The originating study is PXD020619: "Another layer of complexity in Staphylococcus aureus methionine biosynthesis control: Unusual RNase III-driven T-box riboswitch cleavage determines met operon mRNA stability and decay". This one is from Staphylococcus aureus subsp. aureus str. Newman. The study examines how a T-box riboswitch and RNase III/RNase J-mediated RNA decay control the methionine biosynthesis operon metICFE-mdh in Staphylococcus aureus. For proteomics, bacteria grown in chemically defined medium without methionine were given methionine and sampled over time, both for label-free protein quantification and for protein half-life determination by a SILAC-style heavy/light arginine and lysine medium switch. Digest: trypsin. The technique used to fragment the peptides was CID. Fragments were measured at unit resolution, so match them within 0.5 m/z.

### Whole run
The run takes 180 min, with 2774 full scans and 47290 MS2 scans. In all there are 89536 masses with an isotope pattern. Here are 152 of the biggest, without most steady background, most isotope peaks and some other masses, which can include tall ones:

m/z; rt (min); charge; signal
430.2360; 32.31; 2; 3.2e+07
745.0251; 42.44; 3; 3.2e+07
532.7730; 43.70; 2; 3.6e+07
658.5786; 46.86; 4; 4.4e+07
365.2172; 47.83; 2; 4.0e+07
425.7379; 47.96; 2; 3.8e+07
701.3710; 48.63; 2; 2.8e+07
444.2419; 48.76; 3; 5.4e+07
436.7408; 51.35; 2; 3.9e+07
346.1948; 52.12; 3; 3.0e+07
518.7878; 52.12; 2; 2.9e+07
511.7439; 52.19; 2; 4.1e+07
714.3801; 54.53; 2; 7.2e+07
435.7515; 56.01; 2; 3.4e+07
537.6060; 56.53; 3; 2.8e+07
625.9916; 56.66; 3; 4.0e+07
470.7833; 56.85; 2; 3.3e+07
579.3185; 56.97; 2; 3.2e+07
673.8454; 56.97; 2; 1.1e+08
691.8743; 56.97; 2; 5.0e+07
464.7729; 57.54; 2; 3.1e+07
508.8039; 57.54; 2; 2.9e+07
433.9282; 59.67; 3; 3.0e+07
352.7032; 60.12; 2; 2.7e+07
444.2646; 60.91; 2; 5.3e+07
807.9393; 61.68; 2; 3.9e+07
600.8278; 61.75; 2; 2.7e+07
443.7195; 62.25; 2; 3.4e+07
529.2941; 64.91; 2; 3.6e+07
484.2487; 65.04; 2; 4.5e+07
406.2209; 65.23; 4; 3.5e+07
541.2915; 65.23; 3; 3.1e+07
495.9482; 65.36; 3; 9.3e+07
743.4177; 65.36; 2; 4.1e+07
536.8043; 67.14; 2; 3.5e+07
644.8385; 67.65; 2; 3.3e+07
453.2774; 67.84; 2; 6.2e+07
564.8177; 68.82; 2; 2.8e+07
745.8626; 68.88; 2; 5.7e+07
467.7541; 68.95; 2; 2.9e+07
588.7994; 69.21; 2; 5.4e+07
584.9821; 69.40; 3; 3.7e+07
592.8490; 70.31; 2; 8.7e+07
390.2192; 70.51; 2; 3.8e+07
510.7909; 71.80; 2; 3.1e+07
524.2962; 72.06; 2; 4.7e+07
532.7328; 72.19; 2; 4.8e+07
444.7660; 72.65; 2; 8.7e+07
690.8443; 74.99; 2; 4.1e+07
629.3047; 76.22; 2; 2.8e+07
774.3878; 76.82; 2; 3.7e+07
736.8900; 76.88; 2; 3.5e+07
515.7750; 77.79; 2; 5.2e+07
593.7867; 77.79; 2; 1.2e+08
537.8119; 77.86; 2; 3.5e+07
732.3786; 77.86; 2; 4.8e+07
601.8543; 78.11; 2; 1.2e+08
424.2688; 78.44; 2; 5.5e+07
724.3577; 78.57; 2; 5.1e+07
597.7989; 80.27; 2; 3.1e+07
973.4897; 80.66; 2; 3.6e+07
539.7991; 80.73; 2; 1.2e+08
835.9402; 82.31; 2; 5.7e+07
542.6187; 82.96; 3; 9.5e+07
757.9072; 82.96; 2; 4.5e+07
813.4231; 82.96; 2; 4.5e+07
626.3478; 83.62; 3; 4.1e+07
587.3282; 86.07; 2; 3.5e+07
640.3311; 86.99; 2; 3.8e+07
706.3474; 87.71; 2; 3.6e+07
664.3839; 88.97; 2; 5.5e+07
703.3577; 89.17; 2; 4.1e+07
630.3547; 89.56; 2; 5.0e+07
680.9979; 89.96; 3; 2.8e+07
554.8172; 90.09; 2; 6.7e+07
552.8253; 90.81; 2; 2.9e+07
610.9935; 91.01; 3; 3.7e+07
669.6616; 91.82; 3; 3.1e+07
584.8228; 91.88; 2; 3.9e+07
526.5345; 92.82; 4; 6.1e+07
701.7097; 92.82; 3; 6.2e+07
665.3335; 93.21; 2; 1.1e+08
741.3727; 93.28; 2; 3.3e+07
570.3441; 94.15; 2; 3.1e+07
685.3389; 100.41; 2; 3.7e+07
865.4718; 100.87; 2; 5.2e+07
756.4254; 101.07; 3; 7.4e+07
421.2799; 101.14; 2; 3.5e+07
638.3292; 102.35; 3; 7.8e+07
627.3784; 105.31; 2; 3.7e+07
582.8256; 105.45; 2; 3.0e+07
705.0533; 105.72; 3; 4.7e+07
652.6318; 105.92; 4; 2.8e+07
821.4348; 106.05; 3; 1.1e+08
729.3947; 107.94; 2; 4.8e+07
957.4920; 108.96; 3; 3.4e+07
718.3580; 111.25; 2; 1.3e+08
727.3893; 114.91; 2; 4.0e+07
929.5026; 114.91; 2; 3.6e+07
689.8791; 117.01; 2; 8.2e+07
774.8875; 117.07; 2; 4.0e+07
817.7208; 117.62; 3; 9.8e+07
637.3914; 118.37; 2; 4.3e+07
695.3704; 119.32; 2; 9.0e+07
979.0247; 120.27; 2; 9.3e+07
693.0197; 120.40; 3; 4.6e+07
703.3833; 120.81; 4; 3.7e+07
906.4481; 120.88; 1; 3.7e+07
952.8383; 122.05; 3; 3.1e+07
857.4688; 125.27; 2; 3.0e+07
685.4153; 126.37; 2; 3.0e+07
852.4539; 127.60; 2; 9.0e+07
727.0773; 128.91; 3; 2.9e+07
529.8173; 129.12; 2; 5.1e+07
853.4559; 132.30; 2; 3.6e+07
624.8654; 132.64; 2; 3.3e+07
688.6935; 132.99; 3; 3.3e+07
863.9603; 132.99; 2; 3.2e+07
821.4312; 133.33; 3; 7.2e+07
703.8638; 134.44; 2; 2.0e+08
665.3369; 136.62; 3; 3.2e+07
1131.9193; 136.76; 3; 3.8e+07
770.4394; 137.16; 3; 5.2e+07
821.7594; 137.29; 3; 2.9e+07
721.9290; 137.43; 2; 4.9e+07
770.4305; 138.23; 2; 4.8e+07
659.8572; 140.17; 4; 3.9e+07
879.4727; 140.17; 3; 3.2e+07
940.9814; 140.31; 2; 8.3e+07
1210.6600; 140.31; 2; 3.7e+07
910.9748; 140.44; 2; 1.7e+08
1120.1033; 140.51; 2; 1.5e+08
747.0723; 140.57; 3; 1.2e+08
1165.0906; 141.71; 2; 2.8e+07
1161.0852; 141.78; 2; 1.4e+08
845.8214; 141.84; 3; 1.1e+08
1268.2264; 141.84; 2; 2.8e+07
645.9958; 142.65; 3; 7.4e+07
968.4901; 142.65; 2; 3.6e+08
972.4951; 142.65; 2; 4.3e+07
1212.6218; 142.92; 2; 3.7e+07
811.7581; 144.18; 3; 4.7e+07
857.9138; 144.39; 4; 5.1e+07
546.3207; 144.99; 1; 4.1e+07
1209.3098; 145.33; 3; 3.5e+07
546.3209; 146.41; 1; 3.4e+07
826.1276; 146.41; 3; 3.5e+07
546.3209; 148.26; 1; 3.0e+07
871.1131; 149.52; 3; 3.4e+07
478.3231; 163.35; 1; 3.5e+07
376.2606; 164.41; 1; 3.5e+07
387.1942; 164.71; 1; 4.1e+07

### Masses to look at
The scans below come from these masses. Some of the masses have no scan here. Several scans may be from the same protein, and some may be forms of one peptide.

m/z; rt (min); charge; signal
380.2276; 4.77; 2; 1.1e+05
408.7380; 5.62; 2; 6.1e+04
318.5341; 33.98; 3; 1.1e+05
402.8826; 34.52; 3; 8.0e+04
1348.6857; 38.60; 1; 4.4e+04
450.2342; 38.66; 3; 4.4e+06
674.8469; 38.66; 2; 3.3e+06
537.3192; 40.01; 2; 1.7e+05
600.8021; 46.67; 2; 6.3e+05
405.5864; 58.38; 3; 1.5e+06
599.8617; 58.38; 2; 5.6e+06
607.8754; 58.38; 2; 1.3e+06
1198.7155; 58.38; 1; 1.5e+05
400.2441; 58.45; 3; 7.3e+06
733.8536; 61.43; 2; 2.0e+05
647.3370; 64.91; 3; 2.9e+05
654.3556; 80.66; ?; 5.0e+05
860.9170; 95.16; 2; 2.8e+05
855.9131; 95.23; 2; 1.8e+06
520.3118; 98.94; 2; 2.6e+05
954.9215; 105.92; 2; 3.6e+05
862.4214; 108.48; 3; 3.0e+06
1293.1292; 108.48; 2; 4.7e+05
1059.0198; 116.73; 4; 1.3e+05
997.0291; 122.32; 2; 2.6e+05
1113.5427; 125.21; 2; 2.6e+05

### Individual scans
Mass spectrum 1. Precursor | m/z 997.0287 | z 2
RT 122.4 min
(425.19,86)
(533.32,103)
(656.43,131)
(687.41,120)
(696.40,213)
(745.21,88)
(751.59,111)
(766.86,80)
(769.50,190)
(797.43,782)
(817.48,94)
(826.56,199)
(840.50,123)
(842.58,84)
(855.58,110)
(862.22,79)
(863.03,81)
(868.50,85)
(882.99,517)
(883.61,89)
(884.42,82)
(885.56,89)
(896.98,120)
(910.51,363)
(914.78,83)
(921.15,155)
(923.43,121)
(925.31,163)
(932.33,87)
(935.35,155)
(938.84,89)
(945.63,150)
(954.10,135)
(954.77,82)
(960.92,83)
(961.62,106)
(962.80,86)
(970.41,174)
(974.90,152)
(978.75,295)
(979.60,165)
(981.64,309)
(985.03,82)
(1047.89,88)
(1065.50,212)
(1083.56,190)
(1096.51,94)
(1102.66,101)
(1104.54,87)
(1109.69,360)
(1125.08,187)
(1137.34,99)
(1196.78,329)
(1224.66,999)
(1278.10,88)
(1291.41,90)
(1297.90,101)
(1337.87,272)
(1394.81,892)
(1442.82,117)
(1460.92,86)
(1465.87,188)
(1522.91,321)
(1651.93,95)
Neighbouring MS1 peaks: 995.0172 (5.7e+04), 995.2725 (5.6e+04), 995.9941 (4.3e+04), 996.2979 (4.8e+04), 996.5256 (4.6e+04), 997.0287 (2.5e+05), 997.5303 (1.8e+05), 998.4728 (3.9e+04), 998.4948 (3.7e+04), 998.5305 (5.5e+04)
Top candidate: EVLEGAGLDQAITYSLVSK (0.99)
From: Phenylalanine--tRNA ligase beta subunit (pheT, P67040)
Annotation: y5 533.32, y6 696.40, y7 797.43, y8 910.51, y9 981.64, y10 1109.69, y11 1224.66, y12 1337.87, y13 1394.81, y14 1465.87, y15 1522.91, y16 1651.93, y16 2+ 826.56, y17 2+ 882.99, b7 656.43, b8 769.50, b11 1083.56, b12 1196.78, b14 1460.92, b11-H2O 1065.50, b14-H2O 1442.82

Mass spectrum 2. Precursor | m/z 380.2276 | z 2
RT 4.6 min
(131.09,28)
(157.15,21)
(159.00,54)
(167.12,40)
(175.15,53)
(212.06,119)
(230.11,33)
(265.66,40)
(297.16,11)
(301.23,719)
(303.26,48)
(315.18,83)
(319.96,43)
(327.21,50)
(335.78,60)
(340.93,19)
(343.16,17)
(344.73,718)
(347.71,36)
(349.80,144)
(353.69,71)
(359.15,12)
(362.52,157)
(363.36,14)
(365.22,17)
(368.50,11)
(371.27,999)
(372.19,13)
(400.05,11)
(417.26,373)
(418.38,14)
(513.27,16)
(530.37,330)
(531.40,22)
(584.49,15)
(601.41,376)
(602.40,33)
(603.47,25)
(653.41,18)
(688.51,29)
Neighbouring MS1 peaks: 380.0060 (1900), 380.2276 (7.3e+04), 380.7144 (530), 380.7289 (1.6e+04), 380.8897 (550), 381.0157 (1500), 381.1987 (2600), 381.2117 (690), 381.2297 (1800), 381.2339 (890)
Top candidate: ASAINKR (0.99)
From: Large ribosomal subunit protein uL22 (rplV, A6QJ87)
Annotation: y1 175.15, y2 303.26, y3 417.26, y4 530.37, y4 2+ 265.66, y5 601.41, y5 2+ 301.23, y6 688.51, y6 2+ 344.73, b2 159.00, b3 230.11, y1-H2O 157.15, b3-H2O 212.06, a2 131.09, a4 315.18, parent-H2O 2+ 371.27, y3 isotope 418.38, y4 isotope 531.40, y5 isotope 602.40

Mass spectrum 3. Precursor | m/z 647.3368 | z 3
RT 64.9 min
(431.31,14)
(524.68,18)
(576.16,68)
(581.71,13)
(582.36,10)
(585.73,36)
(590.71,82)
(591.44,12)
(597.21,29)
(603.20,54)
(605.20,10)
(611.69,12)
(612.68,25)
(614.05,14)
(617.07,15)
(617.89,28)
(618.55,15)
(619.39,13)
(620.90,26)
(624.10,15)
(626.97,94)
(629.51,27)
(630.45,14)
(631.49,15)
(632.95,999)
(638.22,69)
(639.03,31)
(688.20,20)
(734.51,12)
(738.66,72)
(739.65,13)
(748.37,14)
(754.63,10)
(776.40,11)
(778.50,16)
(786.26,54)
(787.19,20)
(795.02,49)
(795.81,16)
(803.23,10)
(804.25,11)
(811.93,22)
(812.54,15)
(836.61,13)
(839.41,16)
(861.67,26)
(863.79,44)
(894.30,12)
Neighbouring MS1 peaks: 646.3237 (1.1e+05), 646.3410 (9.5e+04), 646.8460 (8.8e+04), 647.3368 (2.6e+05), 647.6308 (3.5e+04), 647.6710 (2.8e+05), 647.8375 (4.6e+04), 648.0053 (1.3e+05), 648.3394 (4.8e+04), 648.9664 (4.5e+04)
Top candidate: [Delta:H(2)C(2)]-TSHITIVVSDGKEEAKEA (0.80)
From: Large ribosomal subunit protein uL22 (rplV, A6QJ87), if the peptide is right
Annotation: y14 2+ 738.66, y15 2+ 795.02, b12 2+ 632.95

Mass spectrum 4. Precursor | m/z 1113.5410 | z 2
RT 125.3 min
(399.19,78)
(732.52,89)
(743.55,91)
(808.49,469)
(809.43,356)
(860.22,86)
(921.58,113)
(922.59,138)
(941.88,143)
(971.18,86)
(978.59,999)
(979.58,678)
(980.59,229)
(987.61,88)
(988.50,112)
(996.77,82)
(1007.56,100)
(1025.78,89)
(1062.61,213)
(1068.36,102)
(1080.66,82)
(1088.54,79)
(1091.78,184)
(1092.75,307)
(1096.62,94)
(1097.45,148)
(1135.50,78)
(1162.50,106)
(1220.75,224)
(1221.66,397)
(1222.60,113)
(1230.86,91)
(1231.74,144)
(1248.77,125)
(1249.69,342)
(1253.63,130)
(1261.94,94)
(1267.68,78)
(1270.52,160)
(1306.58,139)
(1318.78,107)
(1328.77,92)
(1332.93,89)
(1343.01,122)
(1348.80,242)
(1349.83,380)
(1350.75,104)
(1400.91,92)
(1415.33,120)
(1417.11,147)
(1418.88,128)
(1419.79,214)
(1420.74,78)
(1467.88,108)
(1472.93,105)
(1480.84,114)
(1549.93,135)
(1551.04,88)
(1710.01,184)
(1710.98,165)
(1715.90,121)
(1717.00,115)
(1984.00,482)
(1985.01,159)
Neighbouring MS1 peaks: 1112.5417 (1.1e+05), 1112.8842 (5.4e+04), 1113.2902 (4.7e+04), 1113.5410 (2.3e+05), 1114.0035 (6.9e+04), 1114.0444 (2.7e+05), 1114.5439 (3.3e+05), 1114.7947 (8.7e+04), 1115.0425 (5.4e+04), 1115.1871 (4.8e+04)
Top candidate: SEGMIC[Carbamidomethyl]SLQEIGISSNYIPK (0.90)
From: Phenylalanine--tRNA ligase beta subunit (pheT, P67040)
Annotation: y7 808.49, y8 921.58, y9 978.59, y10 1091.78, y11 1220.75, y12 1348.80, b10 1135.50, b11 1248.77, b13 1418.88, y18-H2O 2+ 996.77, b9-H2O 988.50, y9 isotope 979.58

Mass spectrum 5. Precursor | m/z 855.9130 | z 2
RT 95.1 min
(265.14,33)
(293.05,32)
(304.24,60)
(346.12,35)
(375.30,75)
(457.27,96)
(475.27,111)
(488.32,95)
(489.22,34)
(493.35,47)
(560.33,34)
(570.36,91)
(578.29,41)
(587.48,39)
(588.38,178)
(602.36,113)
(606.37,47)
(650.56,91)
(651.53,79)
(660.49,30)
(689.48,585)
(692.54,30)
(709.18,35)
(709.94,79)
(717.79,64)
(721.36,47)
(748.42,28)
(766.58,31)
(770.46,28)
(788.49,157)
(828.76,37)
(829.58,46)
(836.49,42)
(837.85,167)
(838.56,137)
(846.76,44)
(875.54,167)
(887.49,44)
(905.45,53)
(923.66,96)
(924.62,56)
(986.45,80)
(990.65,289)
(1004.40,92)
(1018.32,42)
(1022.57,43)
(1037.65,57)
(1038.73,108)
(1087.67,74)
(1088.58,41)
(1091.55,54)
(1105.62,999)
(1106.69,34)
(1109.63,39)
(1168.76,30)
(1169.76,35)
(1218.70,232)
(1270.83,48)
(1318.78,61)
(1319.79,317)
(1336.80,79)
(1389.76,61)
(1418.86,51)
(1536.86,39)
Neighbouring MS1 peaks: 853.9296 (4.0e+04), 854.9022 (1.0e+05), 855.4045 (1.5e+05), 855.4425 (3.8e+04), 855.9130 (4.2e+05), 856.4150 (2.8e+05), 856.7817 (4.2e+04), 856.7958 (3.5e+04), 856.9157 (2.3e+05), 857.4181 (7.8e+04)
Top candidate: EYVTIDDSVSNLAER (0.99)
From: a variant or close relative of Phenylalanine--tRNA ligase beta subunit (pheT, P67040)
Annotation: y2 304.24, y3 375.30, y4 488.32, y5 602.36, y6 689.48, y7 788.49, y8 875.54, y9 990.65, y10 1105.62, y11 1218.70, y12 1319.79, y12 2+ 660.49, y13 1418.86, y13 2+ 709.94, b4 493.35, b5 606.37, b6 721.36, b7 836.49, b8 923.66, b9 1022.57, b10 1109.63, b12 1336.80, b14 1536.86, y7-H2O 770.46, y10-H2O 1087.67, b4-H2O 475.27, b5-H2O 588.38, b8-H2O 905.45, b10-H2O 1091.55, b12-H2O 1318.78, b13-H2O 1389.76, a2 265.14, y4 isotope 489.22, b8 isotope 924.62, y10 isotope 1106.69

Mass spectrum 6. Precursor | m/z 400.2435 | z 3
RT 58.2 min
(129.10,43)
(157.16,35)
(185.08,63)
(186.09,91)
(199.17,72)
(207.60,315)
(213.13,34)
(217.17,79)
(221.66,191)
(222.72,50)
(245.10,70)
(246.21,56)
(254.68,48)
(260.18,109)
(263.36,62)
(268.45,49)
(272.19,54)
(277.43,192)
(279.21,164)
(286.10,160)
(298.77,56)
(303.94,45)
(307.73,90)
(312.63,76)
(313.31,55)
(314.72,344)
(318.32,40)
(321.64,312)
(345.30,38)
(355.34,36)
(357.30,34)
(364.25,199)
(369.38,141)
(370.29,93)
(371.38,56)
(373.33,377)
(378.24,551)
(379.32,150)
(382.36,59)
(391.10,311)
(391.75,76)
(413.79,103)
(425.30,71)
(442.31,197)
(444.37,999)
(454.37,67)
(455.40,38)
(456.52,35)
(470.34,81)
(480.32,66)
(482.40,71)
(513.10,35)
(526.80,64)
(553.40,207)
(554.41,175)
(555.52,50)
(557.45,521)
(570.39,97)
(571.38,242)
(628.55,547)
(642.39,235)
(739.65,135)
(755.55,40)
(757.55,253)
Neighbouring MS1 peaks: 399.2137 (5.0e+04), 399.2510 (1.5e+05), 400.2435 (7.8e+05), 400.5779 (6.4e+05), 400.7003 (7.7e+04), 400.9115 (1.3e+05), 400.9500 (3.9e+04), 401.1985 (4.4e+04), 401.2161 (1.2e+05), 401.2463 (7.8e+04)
Top candidate: GKNAAEAIAILK (0.99)
From: Large ribosomal subunit protein uL22 (rplV, A6QJ87)
Annotation: y2 260.18, y3 373.33, y4 444.37, y5 557.45, y5 2+ 279.21, y6 628.55, y6 2+ 314.72, y7 757.55, b5 442.31, b5 2+ 221.66, b6 2+ 286.10, b7 642.39, b7 2+ 321.64, b8 755.55, b8 2+ 378.24, b9 2+ 413.79, b10 2+ 470.34, y3-H2O 355.34, b5-NH3 425.30, b6-H2O 2+ 277.43, b8-H2O 2+ 369.38, a3 272.19, b2 or b4 2+ 186.09, b6 or y11 2+ 571.38

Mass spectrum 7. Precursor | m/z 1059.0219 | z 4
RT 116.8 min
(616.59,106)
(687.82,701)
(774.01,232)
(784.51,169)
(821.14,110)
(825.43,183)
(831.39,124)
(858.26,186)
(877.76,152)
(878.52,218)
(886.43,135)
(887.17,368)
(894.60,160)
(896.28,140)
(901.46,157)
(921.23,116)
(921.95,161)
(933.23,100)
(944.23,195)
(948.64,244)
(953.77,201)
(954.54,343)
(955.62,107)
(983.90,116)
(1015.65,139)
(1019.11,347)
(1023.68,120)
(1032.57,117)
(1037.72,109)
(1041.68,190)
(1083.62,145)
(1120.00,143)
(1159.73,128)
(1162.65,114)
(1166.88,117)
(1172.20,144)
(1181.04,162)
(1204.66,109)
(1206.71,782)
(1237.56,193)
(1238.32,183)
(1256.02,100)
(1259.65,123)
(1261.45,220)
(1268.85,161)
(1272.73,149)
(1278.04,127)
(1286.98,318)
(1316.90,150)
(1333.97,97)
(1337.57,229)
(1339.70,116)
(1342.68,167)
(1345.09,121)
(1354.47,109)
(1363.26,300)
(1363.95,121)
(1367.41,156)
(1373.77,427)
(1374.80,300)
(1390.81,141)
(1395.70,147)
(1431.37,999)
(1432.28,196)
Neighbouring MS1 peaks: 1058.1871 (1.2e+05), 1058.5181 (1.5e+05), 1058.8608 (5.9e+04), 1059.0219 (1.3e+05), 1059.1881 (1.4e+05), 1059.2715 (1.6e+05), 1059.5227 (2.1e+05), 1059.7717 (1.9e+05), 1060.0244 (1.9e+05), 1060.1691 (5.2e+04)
Top candidate: HPDADKLNVC[Carbamidomethyl]QVDIGEDEPVQIVC[Carbamidomethyl]GAPNVDAGQYVIVAK (0.90)
From: Phenylalanine--tRNA ligase beta subunit (pheT, P67040)
Annotation: y9 948.64, y11 1162.65, y13 1373.77, b23 2+ 1286.98, b38 3+ 1363.26, y12-NH3 1259.65, y13 isotope 1374.80

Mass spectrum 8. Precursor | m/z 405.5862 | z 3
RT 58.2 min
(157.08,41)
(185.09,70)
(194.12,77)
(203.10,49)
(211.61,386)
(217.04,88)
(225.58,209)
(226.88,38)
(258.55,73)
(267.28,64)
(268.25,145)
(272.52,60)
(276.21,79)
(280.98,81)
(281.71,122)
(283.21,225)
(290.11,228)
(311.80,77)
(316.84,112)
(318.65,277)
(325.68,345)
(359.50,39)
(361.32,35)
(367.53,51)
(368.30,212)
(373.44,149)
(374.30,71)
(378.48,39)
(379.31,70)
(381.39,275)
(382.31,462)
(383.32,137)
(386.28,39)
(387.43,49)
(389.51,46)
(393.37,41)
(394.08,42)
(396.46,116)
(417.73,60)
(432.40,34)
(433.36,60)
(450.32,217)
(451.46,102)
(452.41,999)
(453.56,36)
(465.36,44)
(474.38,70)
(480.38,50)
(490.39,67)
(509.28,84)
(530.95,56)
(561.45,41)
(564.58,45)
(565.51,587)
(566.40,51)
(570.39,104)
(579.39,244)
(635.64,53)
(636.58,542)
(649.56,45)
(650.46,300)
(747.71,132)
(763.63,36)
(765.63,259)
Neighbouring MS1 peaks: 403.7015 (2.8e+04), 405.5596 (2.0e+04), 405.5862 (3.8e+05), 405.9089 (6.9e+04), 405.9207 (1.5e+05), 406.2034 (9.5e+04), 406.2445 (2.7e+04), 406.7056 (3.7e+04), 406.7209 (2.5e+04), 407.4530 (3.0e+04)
Top candidate: GK[Label:13C(6)15N(2)]NAAEAIAILK[Label:13C(6)15N(2)] (0.99)
From: Large ribosomal subunit protein uL22 (rplV, A6QJ87)
Annotation: y2 268.25, y3 381.39, y4 452.41, y5 565.51, y5 2+ 283.21, y6 636.58, y6 2+ 318.65, y7 765.63, b2 194.12, b4 379.31, b5 450.32, b6 579.39, b7 650.46, b7 2+ 325.68, b8 763.63, b8 2+ 382.31, b10 2+ 474.38, b11 2+ 530.95, b4-H2O 361.32, b7-H2O 2+ 316.84, b8-H2O 2+ 373.44, b6 2+ or b3-H2O 290.11, y4 isotope 453.56, y5 isotope 566.40

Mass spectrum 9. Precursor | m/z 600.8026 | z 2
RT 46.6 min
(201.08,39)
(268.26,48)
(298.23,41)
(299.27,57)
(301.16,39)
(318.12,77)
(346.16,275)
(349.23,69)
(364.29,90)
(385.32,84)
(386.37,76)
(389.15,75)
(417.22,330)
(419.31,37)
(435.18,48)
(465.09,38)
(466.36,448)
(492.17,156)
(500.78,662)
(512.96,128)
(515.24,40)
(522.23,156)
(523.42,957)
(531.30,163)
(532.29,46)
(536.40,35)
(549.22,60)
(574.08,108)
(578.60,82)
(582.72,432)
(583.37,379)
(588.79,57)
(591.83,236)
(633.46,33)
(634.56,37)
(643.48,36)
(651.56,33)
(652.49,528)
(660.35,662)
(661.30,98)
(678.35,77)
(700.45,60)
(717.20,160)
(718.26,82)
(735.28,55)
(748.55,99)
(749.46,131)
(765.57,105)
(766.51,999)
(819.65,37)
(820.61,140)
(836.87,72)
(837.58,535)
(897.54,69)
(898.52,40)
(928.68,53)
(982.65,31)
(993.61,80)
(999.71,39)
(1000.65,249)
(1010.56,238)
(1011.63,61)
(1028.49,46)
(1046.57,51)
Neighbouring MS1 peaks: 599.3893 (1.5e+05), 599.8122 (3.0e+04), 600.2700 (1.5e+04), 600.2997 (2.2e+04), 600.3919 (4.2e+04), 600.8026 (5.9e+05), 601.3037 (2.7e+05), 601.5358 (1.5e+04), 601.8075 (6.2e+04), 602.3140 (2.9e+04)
Top candidate: EAYANEGPTLK[Label:13C(6)15N(2)] (0.99)
From: Large ribosomal subunit protein uL22 (rplV, A6QJ87)
Annotation: y2 268.26, y4 466.36, y5 523.42, y6 652.49, y7 766.51, y8 837.58, y8 2+ 419.31, y9 1000.65, y9 2+ 500.78, y10 2+ 536.40, b2 201.08, b3 364.29, b4 435.18, b5 549.22, b6 678.35, b7 735.28, b10 1046.57, y7-H2O 748.55, y7-NH3 749.46, y8-NH3 820.61, y9-H2O 982.65, b3-H2O 346.16, b4-H2O 417.22, b5-H2O 531.30, b6-H2O 660.35, b10-H2O 1028.49, parent-H2O 2+ 591.83

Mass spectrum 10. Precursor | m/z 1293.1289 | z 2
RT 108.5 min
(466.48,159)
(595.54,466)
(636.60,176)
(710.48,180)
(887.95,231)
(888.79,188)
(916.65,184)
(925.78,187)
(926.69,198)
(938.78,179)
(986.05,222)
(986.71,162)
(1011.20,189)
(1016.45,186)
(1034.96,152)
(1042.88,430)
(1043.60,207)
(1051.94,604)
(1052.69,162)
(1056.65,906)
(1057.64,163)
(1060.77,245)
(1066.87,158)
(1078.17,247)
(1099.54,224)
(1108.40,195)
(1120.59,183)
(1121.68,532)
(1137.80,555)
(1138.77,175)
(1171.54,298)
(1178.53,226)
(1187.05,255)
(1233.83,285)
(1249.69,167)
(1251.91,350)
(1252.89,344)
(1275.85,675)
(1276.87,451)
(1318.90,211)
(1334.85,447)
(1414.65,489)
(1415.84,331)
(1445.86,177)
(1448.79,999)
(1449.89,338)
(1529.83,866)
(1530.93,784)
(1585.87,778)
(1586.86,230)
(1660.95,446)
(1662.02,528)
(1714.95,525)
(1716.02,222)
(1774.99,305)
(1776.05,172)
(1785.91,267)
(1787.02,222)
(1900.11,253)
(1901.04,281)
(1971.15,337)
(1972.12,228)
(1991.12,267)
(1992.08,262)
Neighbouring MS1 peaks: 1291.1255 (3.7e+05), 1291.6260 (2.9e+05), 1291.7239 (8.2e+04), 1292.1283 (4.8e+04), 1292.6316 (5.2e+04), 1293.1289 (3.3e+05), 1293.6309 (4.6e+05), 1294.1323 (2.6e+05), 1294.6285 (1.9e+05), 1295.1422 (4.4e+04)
Top candidate: VLMSALANAEHNYDMNTDELVVK[Label:13C(6)15N(2)] (0.99)
From: Large ribosomal subunit protein uL22 (rplV, A6QJ87)
Annotation: y4 466.48, y5 595.54, y6 710.48, y8 925.78, y9 1056.65, y10 1171.54, y11 1334.85, y12 1448.79, y13 1585.87, y14 1714.95, y15 1785.91, y16 1900.11, y17 1971.15, y17 2+ 986.05, y18 2+ 1042.88, y19 2+ 1078.17, y20 2+ 1121.68, y21 2+ 1187.05, b11 1137.80, b12 1251.91, b13 1414.65, b14 1529.83, b15 1660.95, b16 1774.99, b17 2+ 938.78, b18 1991.12, b19 2+ 1060.77, b11-NH3 1120.59, b12-H2O 1233.83, y9 isotope 1057.64, b11 isotope 1138.77, b12 isotope 1252.89, b13 isotope 1415.84, y12 isotope 1449.89, b14 isotope 1530.93, y13 isotope 1586.86, b15 isotope 1662.02, y14 isotope 1716.02, b16 isotope 1776.05, y15 isotope 1787.02, y16 isotope 1901.04, y17 isotope 1972.12, b18 isotope 1992.08

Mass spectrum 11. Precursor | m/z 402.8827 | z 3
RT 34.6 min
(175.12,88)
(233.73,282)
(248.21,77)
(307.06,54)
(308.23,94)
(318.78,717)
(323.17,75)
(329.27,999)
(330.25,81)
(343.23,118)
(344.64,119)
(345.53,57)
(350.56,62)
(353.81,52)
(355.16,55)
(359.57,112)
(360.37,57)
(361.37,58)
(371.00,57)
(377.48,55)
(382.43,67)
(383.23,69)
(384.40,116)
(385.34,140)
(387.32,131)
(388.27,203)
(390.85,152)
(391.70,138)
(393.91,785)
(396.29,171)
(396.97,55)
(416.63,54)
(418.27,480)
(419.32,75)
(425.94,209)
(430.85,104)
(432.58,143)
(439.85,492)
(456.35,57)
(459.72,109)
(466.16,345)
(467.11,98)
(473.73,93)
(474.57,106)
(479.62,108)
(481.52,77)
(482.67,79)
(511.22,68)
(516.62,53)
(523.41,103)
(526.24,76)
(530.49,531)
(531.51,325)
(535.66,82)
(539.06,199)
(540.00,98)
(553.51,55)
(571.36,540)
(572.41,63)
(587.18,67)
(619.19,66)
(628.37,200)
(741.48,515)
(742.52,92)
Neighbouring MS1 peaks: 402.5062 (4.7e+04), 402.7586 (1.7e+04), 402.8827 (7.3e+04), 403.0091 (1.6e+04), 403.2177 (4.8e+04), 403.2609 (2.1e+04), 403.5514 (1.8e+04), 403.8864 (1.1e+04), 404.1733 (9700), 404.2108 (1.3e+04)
Top candidate: RADIDGLHPGR (0.99)
From: Phenylalanine--tRNA ligase beta subunit (pheT, P67040)
Annotation: y1 175.12, y3 329.27, y4 466.16, y4 2+ 233.73, y6 2+ 318.78, b3 343.23, b4 456.35, b5 571.36, b6 628.37, b7 741.48, b8 2+ 439.85, b8-H2O 2+ 430.85, y4 isotope 467.11, b5 isotope 572.41, b7 isotope 742.52

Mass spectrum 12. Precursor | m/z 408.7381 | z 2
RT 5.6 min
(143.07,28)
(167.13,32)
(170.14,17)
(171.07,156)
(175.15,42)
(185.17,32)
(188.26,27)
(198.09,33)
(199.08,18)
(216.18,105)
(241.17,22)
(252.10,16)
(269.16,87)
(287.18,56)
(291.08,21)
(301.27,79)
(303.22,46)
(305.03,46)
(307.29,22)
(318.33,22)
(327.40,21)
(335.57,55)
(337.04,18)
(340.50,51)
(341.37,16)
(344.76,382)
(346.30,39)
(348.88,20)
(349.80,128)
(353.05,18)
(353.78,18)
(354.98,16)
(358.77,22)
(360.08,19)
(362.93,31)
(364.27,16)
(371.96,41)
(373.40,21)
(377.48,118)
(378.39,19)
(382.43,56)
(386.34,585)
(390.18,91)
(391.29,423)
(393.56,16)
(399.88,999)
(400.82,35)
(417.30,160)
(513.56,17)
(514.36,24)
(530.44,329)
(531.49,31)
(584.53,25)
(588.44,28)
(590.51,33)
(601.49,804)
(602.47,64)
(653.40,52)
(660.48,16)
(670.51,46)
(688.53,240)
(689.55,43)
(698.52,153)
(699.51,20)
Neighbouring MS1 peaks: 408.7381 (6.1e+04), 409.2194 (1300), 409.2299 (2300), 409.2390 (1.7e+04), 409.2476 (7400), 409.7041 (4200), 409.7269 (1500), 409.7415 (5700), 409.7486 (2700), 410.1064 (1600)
Relative to scan 2, this peptide measures about 57.02 Da heavier. Shared peaks include scan 2's y1, y2, y3, y4, y5, y5 2+, y6 and y6 2+. Moved by the same mass: scan 2's b2 to 216.18, b3 to 287.18.
Top candidate: [Carbamidomethyl]-ASAINKR (0.85)
From: Large ribosomal subunit protein uL22 (rplV, A6QJ87)
Annotation: y1 175.15, y2 303.22, y3 417.30, y4 530.44, y5 601.49, y5 2+ 301.27, y6 688.53, y6 2+ 344.76, b2 216.18, b3 287.18, b5 514.36, y6-H2O 670.51, b2-H2O 198.09, b3-H2O 269.16, a2 188.26, parent-H2O 2+ 399.88, y4 isotope 531.49, y5 isotope 602.47, y6 isotope 689.55

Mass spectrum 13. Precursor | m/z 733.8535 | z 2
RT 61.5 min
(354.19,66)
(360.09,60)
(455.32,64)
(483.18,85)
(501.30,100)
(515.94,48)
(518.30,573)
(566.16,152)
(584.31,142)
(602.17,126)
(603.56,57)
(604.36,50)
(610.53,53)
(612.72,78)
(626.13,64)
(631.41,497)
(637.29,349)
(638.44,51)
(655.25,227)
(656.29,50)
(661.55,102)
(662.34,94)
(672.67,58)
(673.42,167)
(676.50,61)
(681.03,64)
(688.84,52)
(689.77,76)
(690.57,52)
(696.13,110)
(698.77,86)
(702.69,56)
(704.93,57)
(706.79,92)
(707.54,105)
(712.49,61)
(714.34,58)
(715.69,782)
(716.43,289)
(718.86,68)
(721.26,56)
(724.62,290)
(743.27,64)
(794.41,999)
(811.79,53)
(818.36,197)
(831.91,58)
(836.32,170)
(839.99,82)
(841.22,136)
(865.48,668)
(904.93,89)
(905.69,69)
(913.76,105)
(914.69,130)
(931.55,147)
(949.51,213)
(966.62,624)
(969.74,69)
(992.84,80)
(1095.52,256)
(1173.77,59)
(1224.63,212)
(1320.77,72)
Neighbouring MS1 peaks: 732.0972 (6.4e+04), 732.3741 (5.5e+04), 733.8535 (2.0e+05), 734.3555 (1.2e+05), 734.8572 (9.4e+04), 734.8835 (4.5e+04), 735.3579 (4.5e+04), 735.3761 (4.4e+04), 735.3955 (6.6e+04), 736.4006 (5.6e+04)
Top candidate: EIEETAYINQEK (0.99)
From: Aminotransferase class I/II-fold pyridoxal phosphate-dependent enzyme (D7S40_02145, A0A641ACG3)
Annotation: y4 518.30, y5 631.41, y6 794.41, y7 865.48, y8 966.62, y9 1095.52, y10 1224.63, b4 501.30, b5 602.17, b6 673.42, b7 836.32, b8 949.51, b3-H2O 354.19, b4-H2O 483.18, b5-H2O 584.31, b6-H2O 655.25, b7-H2O 818.36, b8-H2O 931.55, b6-H2O isotope 656.29

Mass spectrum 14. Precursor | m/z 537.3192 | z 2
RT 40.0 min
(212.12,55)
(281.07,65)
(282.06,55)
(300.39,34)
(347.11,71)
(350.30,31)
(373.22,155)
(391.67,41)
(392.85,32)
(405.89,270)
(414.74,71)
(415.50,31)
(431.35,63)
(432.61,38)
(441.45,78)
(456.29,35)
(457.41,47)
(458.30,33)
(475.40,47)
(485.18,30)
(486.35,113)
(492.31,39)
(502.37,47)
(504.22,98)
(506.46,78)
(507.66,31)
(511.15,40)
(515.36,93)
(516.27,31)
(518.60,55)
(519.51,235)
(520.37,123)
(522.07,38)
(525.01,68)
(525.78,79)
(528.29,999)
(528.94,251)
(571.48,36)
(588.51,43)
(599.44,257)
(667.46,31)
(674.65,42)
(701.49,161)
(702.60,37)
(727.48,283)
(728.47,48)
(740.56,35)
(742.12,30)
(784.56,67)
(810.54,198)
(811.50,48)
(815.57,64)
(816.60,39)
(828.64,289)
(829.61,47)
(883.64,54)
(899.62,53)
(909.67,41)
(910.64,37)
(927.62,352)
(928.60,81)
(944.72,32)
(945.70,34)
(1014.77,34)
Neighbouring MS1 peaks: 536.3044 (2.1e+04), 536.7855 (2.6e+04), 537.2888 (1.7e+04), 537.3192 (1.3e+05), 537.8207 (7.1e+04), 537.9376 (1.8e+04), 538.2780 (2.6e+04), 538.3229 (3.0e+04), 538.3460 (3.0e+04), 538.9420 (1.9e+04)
Top candidate: RTDLIQTVK (0.99)
From: Aminotransferase class I/II-fold pyridoxal phosphate-dependent enzyme (D7S40_02145, A0A641ACG3)
Annotation: y4 475.40, y5 588.51, y6 701.49, b3 373.22, b4 486.35, b5 599.44, b6 727.48, b7 828.64, b8 927.62, y4-H2O 457.41, b7-H2O 810.54, b8-H2O 909.67, parent-H2O 2+ 528.29, y6 isotope 702.60, b6 isotope 728.47, b7 isotope 829.61, b8 isotope 928.60

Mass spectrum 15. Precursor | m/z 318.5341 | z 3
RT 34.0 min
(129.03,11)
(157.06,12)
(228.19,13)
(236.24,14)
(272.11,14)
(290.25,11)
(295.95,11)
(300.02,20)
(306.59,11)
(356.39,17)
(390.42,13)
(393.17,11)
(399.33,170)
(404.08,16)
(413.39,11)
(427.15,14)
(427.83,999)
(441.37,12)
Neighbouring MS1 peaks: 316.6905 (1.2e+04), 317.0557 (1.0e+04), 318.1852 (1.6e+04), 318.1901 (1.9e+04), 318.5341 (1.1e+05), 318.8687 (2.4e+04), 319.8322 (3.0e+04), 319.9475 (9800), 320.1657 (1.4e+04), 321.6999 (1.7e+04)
Top candidate: VGGRLPGGIK (0.99)
From: Phenylalanine--tRNA ligase beta subunit (pheT, P67040)
Annotation: y8 2+ 399.33, y9 2+ 427.83, y3-NH3 300.02

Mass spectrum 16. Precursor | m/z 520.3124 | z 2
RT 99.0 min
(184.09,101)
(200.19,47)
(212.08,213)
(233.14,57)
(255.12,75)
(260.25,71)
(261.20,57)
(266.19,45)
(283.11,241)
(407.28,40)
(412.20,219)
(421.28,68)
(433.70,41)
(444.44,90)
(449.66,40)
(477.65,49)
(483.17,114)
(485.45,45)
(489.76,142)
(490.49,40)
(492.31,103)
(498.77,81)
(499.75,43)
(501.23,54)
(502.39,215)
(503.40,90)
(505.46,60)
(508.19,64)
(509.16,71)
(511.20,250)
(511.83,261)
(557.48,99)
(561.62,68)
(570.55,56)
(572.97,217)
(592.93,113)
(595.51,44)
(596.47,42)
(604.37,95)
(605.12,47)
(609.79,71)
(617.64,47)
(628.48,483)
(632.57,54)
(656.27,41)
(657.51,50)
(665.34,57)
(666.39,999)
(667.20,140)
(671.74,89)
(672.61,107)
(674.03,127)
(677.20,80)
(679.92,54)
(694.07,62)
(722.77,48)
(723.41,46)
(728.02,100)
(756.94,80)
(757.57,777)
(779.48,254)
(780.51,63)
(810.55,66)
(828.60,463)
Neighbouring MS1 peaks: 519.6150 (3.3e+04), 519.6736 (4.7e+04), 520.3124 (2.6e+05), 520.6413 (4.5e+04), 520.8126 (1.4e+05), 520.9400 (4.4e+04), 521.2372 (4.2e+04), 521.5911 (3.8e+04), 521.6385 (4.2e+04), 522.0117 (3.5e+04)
Relative to scan 6, this peptide measures about 159.10 Da lighter. The peaks in common include that scan's y2, y4, y5, y6 and y7. Shifted by that mass: scan 6's b5 to 283.11 (b3 here), b7 to 483.17 (b5 here).
Top candidate: [Delta:H(2)C(2)]-NAAEAIAILK (0.85)
From: Large ribosomal subunit protein uL22 (rplV, A6QJ87)
Annotation: y2 260.25, y4 444.44, y5 557.48, y6 628.48, y7 757.57, y8 828.60, b2 212.08, b3 283.11, b4 412.20, b5 483.17, y8-H2O 810.55, b3-NH3 266.19, a2 184.09, a3 255.12, parent-H2O 2+ 511.20

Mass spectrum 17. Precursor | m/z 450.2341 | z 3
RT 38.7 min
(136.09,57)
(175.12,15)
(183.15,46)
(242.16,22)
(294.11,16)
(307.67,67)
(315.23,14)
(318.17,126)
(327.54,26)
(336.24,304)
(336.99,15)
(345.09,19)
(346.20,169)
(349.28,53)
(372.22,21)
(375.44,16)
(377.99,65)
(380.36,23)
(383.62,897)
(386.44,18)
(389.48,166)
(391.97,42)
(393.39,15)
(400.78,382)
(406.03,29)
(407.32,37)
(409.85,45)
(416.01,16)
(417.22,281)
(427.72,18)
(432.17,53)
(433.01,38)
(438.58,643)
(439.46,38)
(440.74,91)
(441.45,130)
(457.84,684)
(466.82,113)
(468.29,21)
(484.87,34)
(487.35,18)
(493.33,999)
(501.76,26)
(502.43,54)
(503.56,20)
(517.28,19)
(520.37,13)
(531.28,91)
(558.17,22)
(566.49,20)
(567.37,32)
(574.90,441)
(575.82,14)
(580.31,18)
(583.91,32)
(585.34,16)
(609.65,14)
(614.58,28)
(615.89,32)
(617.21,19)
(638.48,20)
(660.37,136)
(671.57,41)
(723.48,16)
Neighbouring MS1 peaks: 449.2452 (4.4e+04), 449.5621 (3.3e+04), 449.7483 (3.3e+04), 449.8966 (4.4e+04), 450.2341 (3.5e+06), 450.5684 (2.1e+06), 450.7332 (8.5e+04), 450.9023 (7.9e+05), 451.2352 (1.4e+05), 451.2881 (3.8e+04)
Relative to scan 9, this peptide measures about 148.09 Da heavier. Shifted by that mass, divided by the ion's charge: scan 9's y4 to 614.58 (y5 here), y5 to 671.57 (y6 here), y8 2+ to 493.33 (y9 2+ here), y9 2+ to 574.90 (y10 2+ here).
Top candidate: EAYANEGPTLKR (0.99)
From: Large ribosomal subunit protein uL22 (rplV, A6QJ87)
Annotation: y5 614.58, y6 671.57, y7 2+ 400.78, y8 2+ 457.84, y9 2+ 493.33, y10 2+ 574.90, y10 3+ 383.62, b3-H2O 346.20, b5-H2O 531.28, b6-H2O 660.37, y6 2+ or a3 336.24, imm. Y 136.09

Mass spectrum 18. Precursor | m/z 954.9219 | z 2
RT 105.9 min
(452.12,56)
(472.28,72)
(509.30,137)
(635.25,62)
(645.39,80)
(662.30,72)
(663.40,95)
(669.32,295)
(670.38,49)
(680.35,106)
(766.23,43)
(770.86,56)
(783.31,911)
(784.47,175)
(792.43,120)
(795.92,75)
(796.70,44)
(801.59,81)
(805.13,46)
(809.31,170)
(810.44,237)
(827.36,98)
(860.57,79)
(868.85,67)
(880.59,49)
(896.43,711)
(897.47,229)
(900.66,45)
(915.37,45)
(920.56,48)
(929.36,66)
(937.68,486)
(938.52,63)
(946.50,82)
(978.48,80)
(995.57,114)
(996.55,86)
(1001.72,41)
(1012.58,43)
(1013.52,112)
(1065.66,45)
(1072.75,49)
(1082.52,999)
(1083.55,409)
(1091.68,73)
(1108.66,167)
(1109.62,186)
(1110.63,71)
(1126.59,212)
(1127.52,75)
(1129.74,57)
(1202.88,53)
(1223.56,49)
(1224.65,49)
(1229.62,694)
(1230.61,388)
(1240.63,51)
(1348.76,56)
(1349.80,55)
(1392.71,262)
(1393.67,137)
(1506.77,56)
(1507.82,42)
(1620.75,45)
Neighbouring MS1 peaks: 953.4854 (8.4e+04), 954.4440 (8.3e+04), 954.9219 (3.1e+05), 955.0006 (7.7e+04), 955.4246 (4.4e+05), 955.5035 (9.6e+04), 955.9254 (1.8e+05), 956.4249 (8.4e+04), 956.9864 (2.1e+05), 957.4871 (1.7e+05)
Top candidate: TAETNYFWLNC[Carbamidomethyl]GYNR (0.99)
From: Uncharacterized protein (NWMN_2045, A0A0H3K9S4)
Annotation: y3 452.12, y4 509.30, y5 669.32, y6 783.31, y7 896.43, y8 1082.52, y9 1229.62, y10 1392.71, y11 1506.77, y13 2+ 868.85, b6 680.35, b7 827.36, b8 1013.52, b9 1126.59, b10 1240.63, b13 1620.75, b6-H2O 662.30, b6-NH3 663.40, b7-H2O 809.31, b7-NH3 810.44, b8-H2O 995.57, b9-H2O 1108.66, b9-NH3 1109.62, b10-NH3 1223.56, y5 isotope 670.38, y6 isotope 784.47, y7 isotope 897.47, b8-H2O isotope 996.55, y8 isotope 1083.55, b9-NH3 isotope 1110.63, b9 isotope 1127.52, y9 isotope 1230.61, y10 isotope 1393.67, y11 isotope 1507.82

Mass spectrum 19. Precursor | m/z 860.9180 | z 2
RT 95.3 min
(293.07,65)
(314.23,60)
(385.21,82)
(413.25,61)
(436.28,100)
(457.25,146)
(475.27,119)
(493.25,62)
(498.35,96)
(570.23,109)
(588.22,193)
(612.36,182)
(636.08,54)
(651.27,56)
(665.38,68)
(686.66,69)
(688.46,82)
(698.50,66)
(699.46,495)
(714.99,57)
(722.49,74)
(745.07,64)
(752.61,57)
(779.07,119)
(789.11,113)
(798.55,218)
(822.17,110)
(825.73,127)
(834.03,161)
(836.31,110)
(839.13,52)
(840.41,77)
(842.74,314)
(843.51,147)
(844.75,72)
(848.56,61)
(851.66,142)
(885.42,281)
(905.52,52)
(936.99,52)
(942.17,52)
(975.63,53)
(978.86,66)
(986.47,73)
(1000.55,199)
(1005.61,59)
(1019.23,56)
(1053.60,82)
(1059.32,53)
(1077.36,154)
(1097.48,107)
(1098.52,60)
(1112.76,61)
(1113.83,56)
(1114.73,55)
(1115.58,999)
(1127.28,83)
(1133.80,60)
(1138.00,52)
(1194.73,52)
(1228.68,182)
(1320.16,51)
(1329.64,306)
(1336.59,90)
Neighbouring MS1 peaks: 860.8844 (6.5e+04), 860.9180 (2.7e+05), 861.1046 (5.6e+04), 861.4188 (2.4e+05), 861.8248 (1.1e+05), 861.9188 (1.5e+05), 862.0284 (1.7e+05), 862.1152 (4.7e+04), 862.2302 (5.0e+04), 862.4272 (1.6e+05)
Against scan 5, this peptide measures about 10.01 Da heavier. The peaks in common include that scan's b4, b7 and b12. Shifted by that mass: that scan's y2 to 314.23, y3 to 385.21, y4 to 498.35, y5 to 612.36, y6 to 699.46.
Top candidate: EYVTIDDSVSNLAER[Label:13C(6)15N(4)] (0.99)
From: a variant or close relative of Phenylalanine--tRNA ligase beta subunit (pheT, P67040)
Annotation: y2 314.23, y3 385.21, y4 498.35, y5 612.36, y6 699.46, y7 798.55, y8 885.42, y9 1000.55, y10 1115.58, y11 1228.68, y12 1329.64, y12 2+ 665.38, y13 2+ 714.99, b2 293.07, b4 493.25, b7 836.31, b12 1336.59, y10-H2O 1097.48, b4-H2O 475.27, b5-H2O 588.22, b8-H2O 905.52

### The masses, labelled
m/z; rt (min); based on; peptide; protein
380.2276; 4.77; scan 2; ASAINKR; rplV
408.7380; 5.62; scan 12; [Carbamidomethyl]-ASAINKR; rplV
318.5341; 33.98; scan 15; VGGRLPGGIK; pheT
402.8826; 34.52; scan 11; RADIDGLHPGR; pheT
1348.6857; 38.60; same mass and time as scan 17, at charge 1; EAYANEGPTLKR; rplV
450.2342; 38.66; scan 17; EAYANEGPTLKR; rplV
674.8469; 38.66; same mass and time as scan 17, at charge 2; EAYANEGPTLKR; rplV
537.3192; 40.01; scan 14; RTDLIQTVK; Aminotransferase class I/II-fold pyridoxal phosphate-dependent enzyme (A0A641ACG3)
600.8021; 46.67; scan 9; EAYANEGPTLK[Label:13C(6)15N(2)]; rplV
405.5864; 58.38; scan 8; GK[Label:13C(6)15N(2)]NAAEAIAILK[Label:13C(6)15N(2)]; rplV
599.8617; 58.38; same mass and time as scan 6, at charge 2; GKNAAEAIAILK; rplV
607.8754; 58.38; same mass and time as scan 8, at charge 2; GK[Label:13C(6)15N(2)]NAAEAIAILK[Label:13C(6)15N(2)]; rplV
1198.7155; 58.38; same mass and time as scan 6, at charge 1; GKNAAEAIAILK; rplV
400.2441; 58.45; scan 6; GKNAAEAIAILK; rplV
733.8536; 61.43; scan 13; EIEETAYINQEK; Aminotransferase class I/II-fold pyridoxal phosphate-dependent enzyme (A0A641ACG3)
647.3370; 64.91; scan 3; [Delta:H(2)C(2)]-TSHITIVVSDGKEEAKEA (uncertain); rplV, if the peptide is right
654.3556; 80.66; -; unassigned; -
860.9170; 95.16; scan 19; EYVTIDDSVSNLAER[Label:13C(6)15N(4)]; a variant or close relative of pheT
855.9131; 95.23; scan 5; EYVTIDDSVSNLAER; a variant or close relative of pheT
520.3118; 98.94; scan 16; [Delta:H(2)C(2)]-NAAEAIAILK; rplV
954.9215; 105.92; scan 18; TAETNYFWLNC[Carbamidomethyl]GYNR; Uncharacterized protein (A0A0H3K9S4)
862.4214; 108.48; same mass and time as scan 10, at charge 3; VLMSALANAEHNYDMNTDELVVK[Label:13C(6)15N(2)]; rplV
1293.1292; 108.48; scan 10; VLMSALANAEHNYDMNTDELVVK[Label:13C(6)15N(2)]; rplV
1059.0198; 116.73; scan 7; HPDADKLNVC[Carbamidomethyl]QVDIGEDEPVQIVC[Carbamidomethyl]GAPNVDAGQYVIVAK; pheT
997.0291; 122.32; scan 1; EVLEGAGLDQAITYSLVSK; pheT
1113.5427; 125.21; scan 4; SEGMIC[Carbamidomethyl]SLQEIGISSNYIPK; pheT

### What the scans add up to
- Scans 1, 4, 5, 7, 11, 15 and 19: 6 peptides of Phenylalanine--tRNA ligase beta subunit (pheT, P67040) or of its close relatives.
- Scans 2, 6, 8, 9, 10, 12, 16 and 17: 6 peptides of Large ribosomal subunit protein uL22 (rplV, A6QJ87). These scans cover residues 26-37, 50-84 and 93-99 of its 117 residues. Scan 3 may belong here too.
- Scans 13 and 14: 2 peptides of Aminotransferase class I/II-fold pyridoxal phosphate-dependent enzyme (D7S40_02145, A0A641ACG3). These scans cover residues 21-32 and 311-319 of its 412 residues.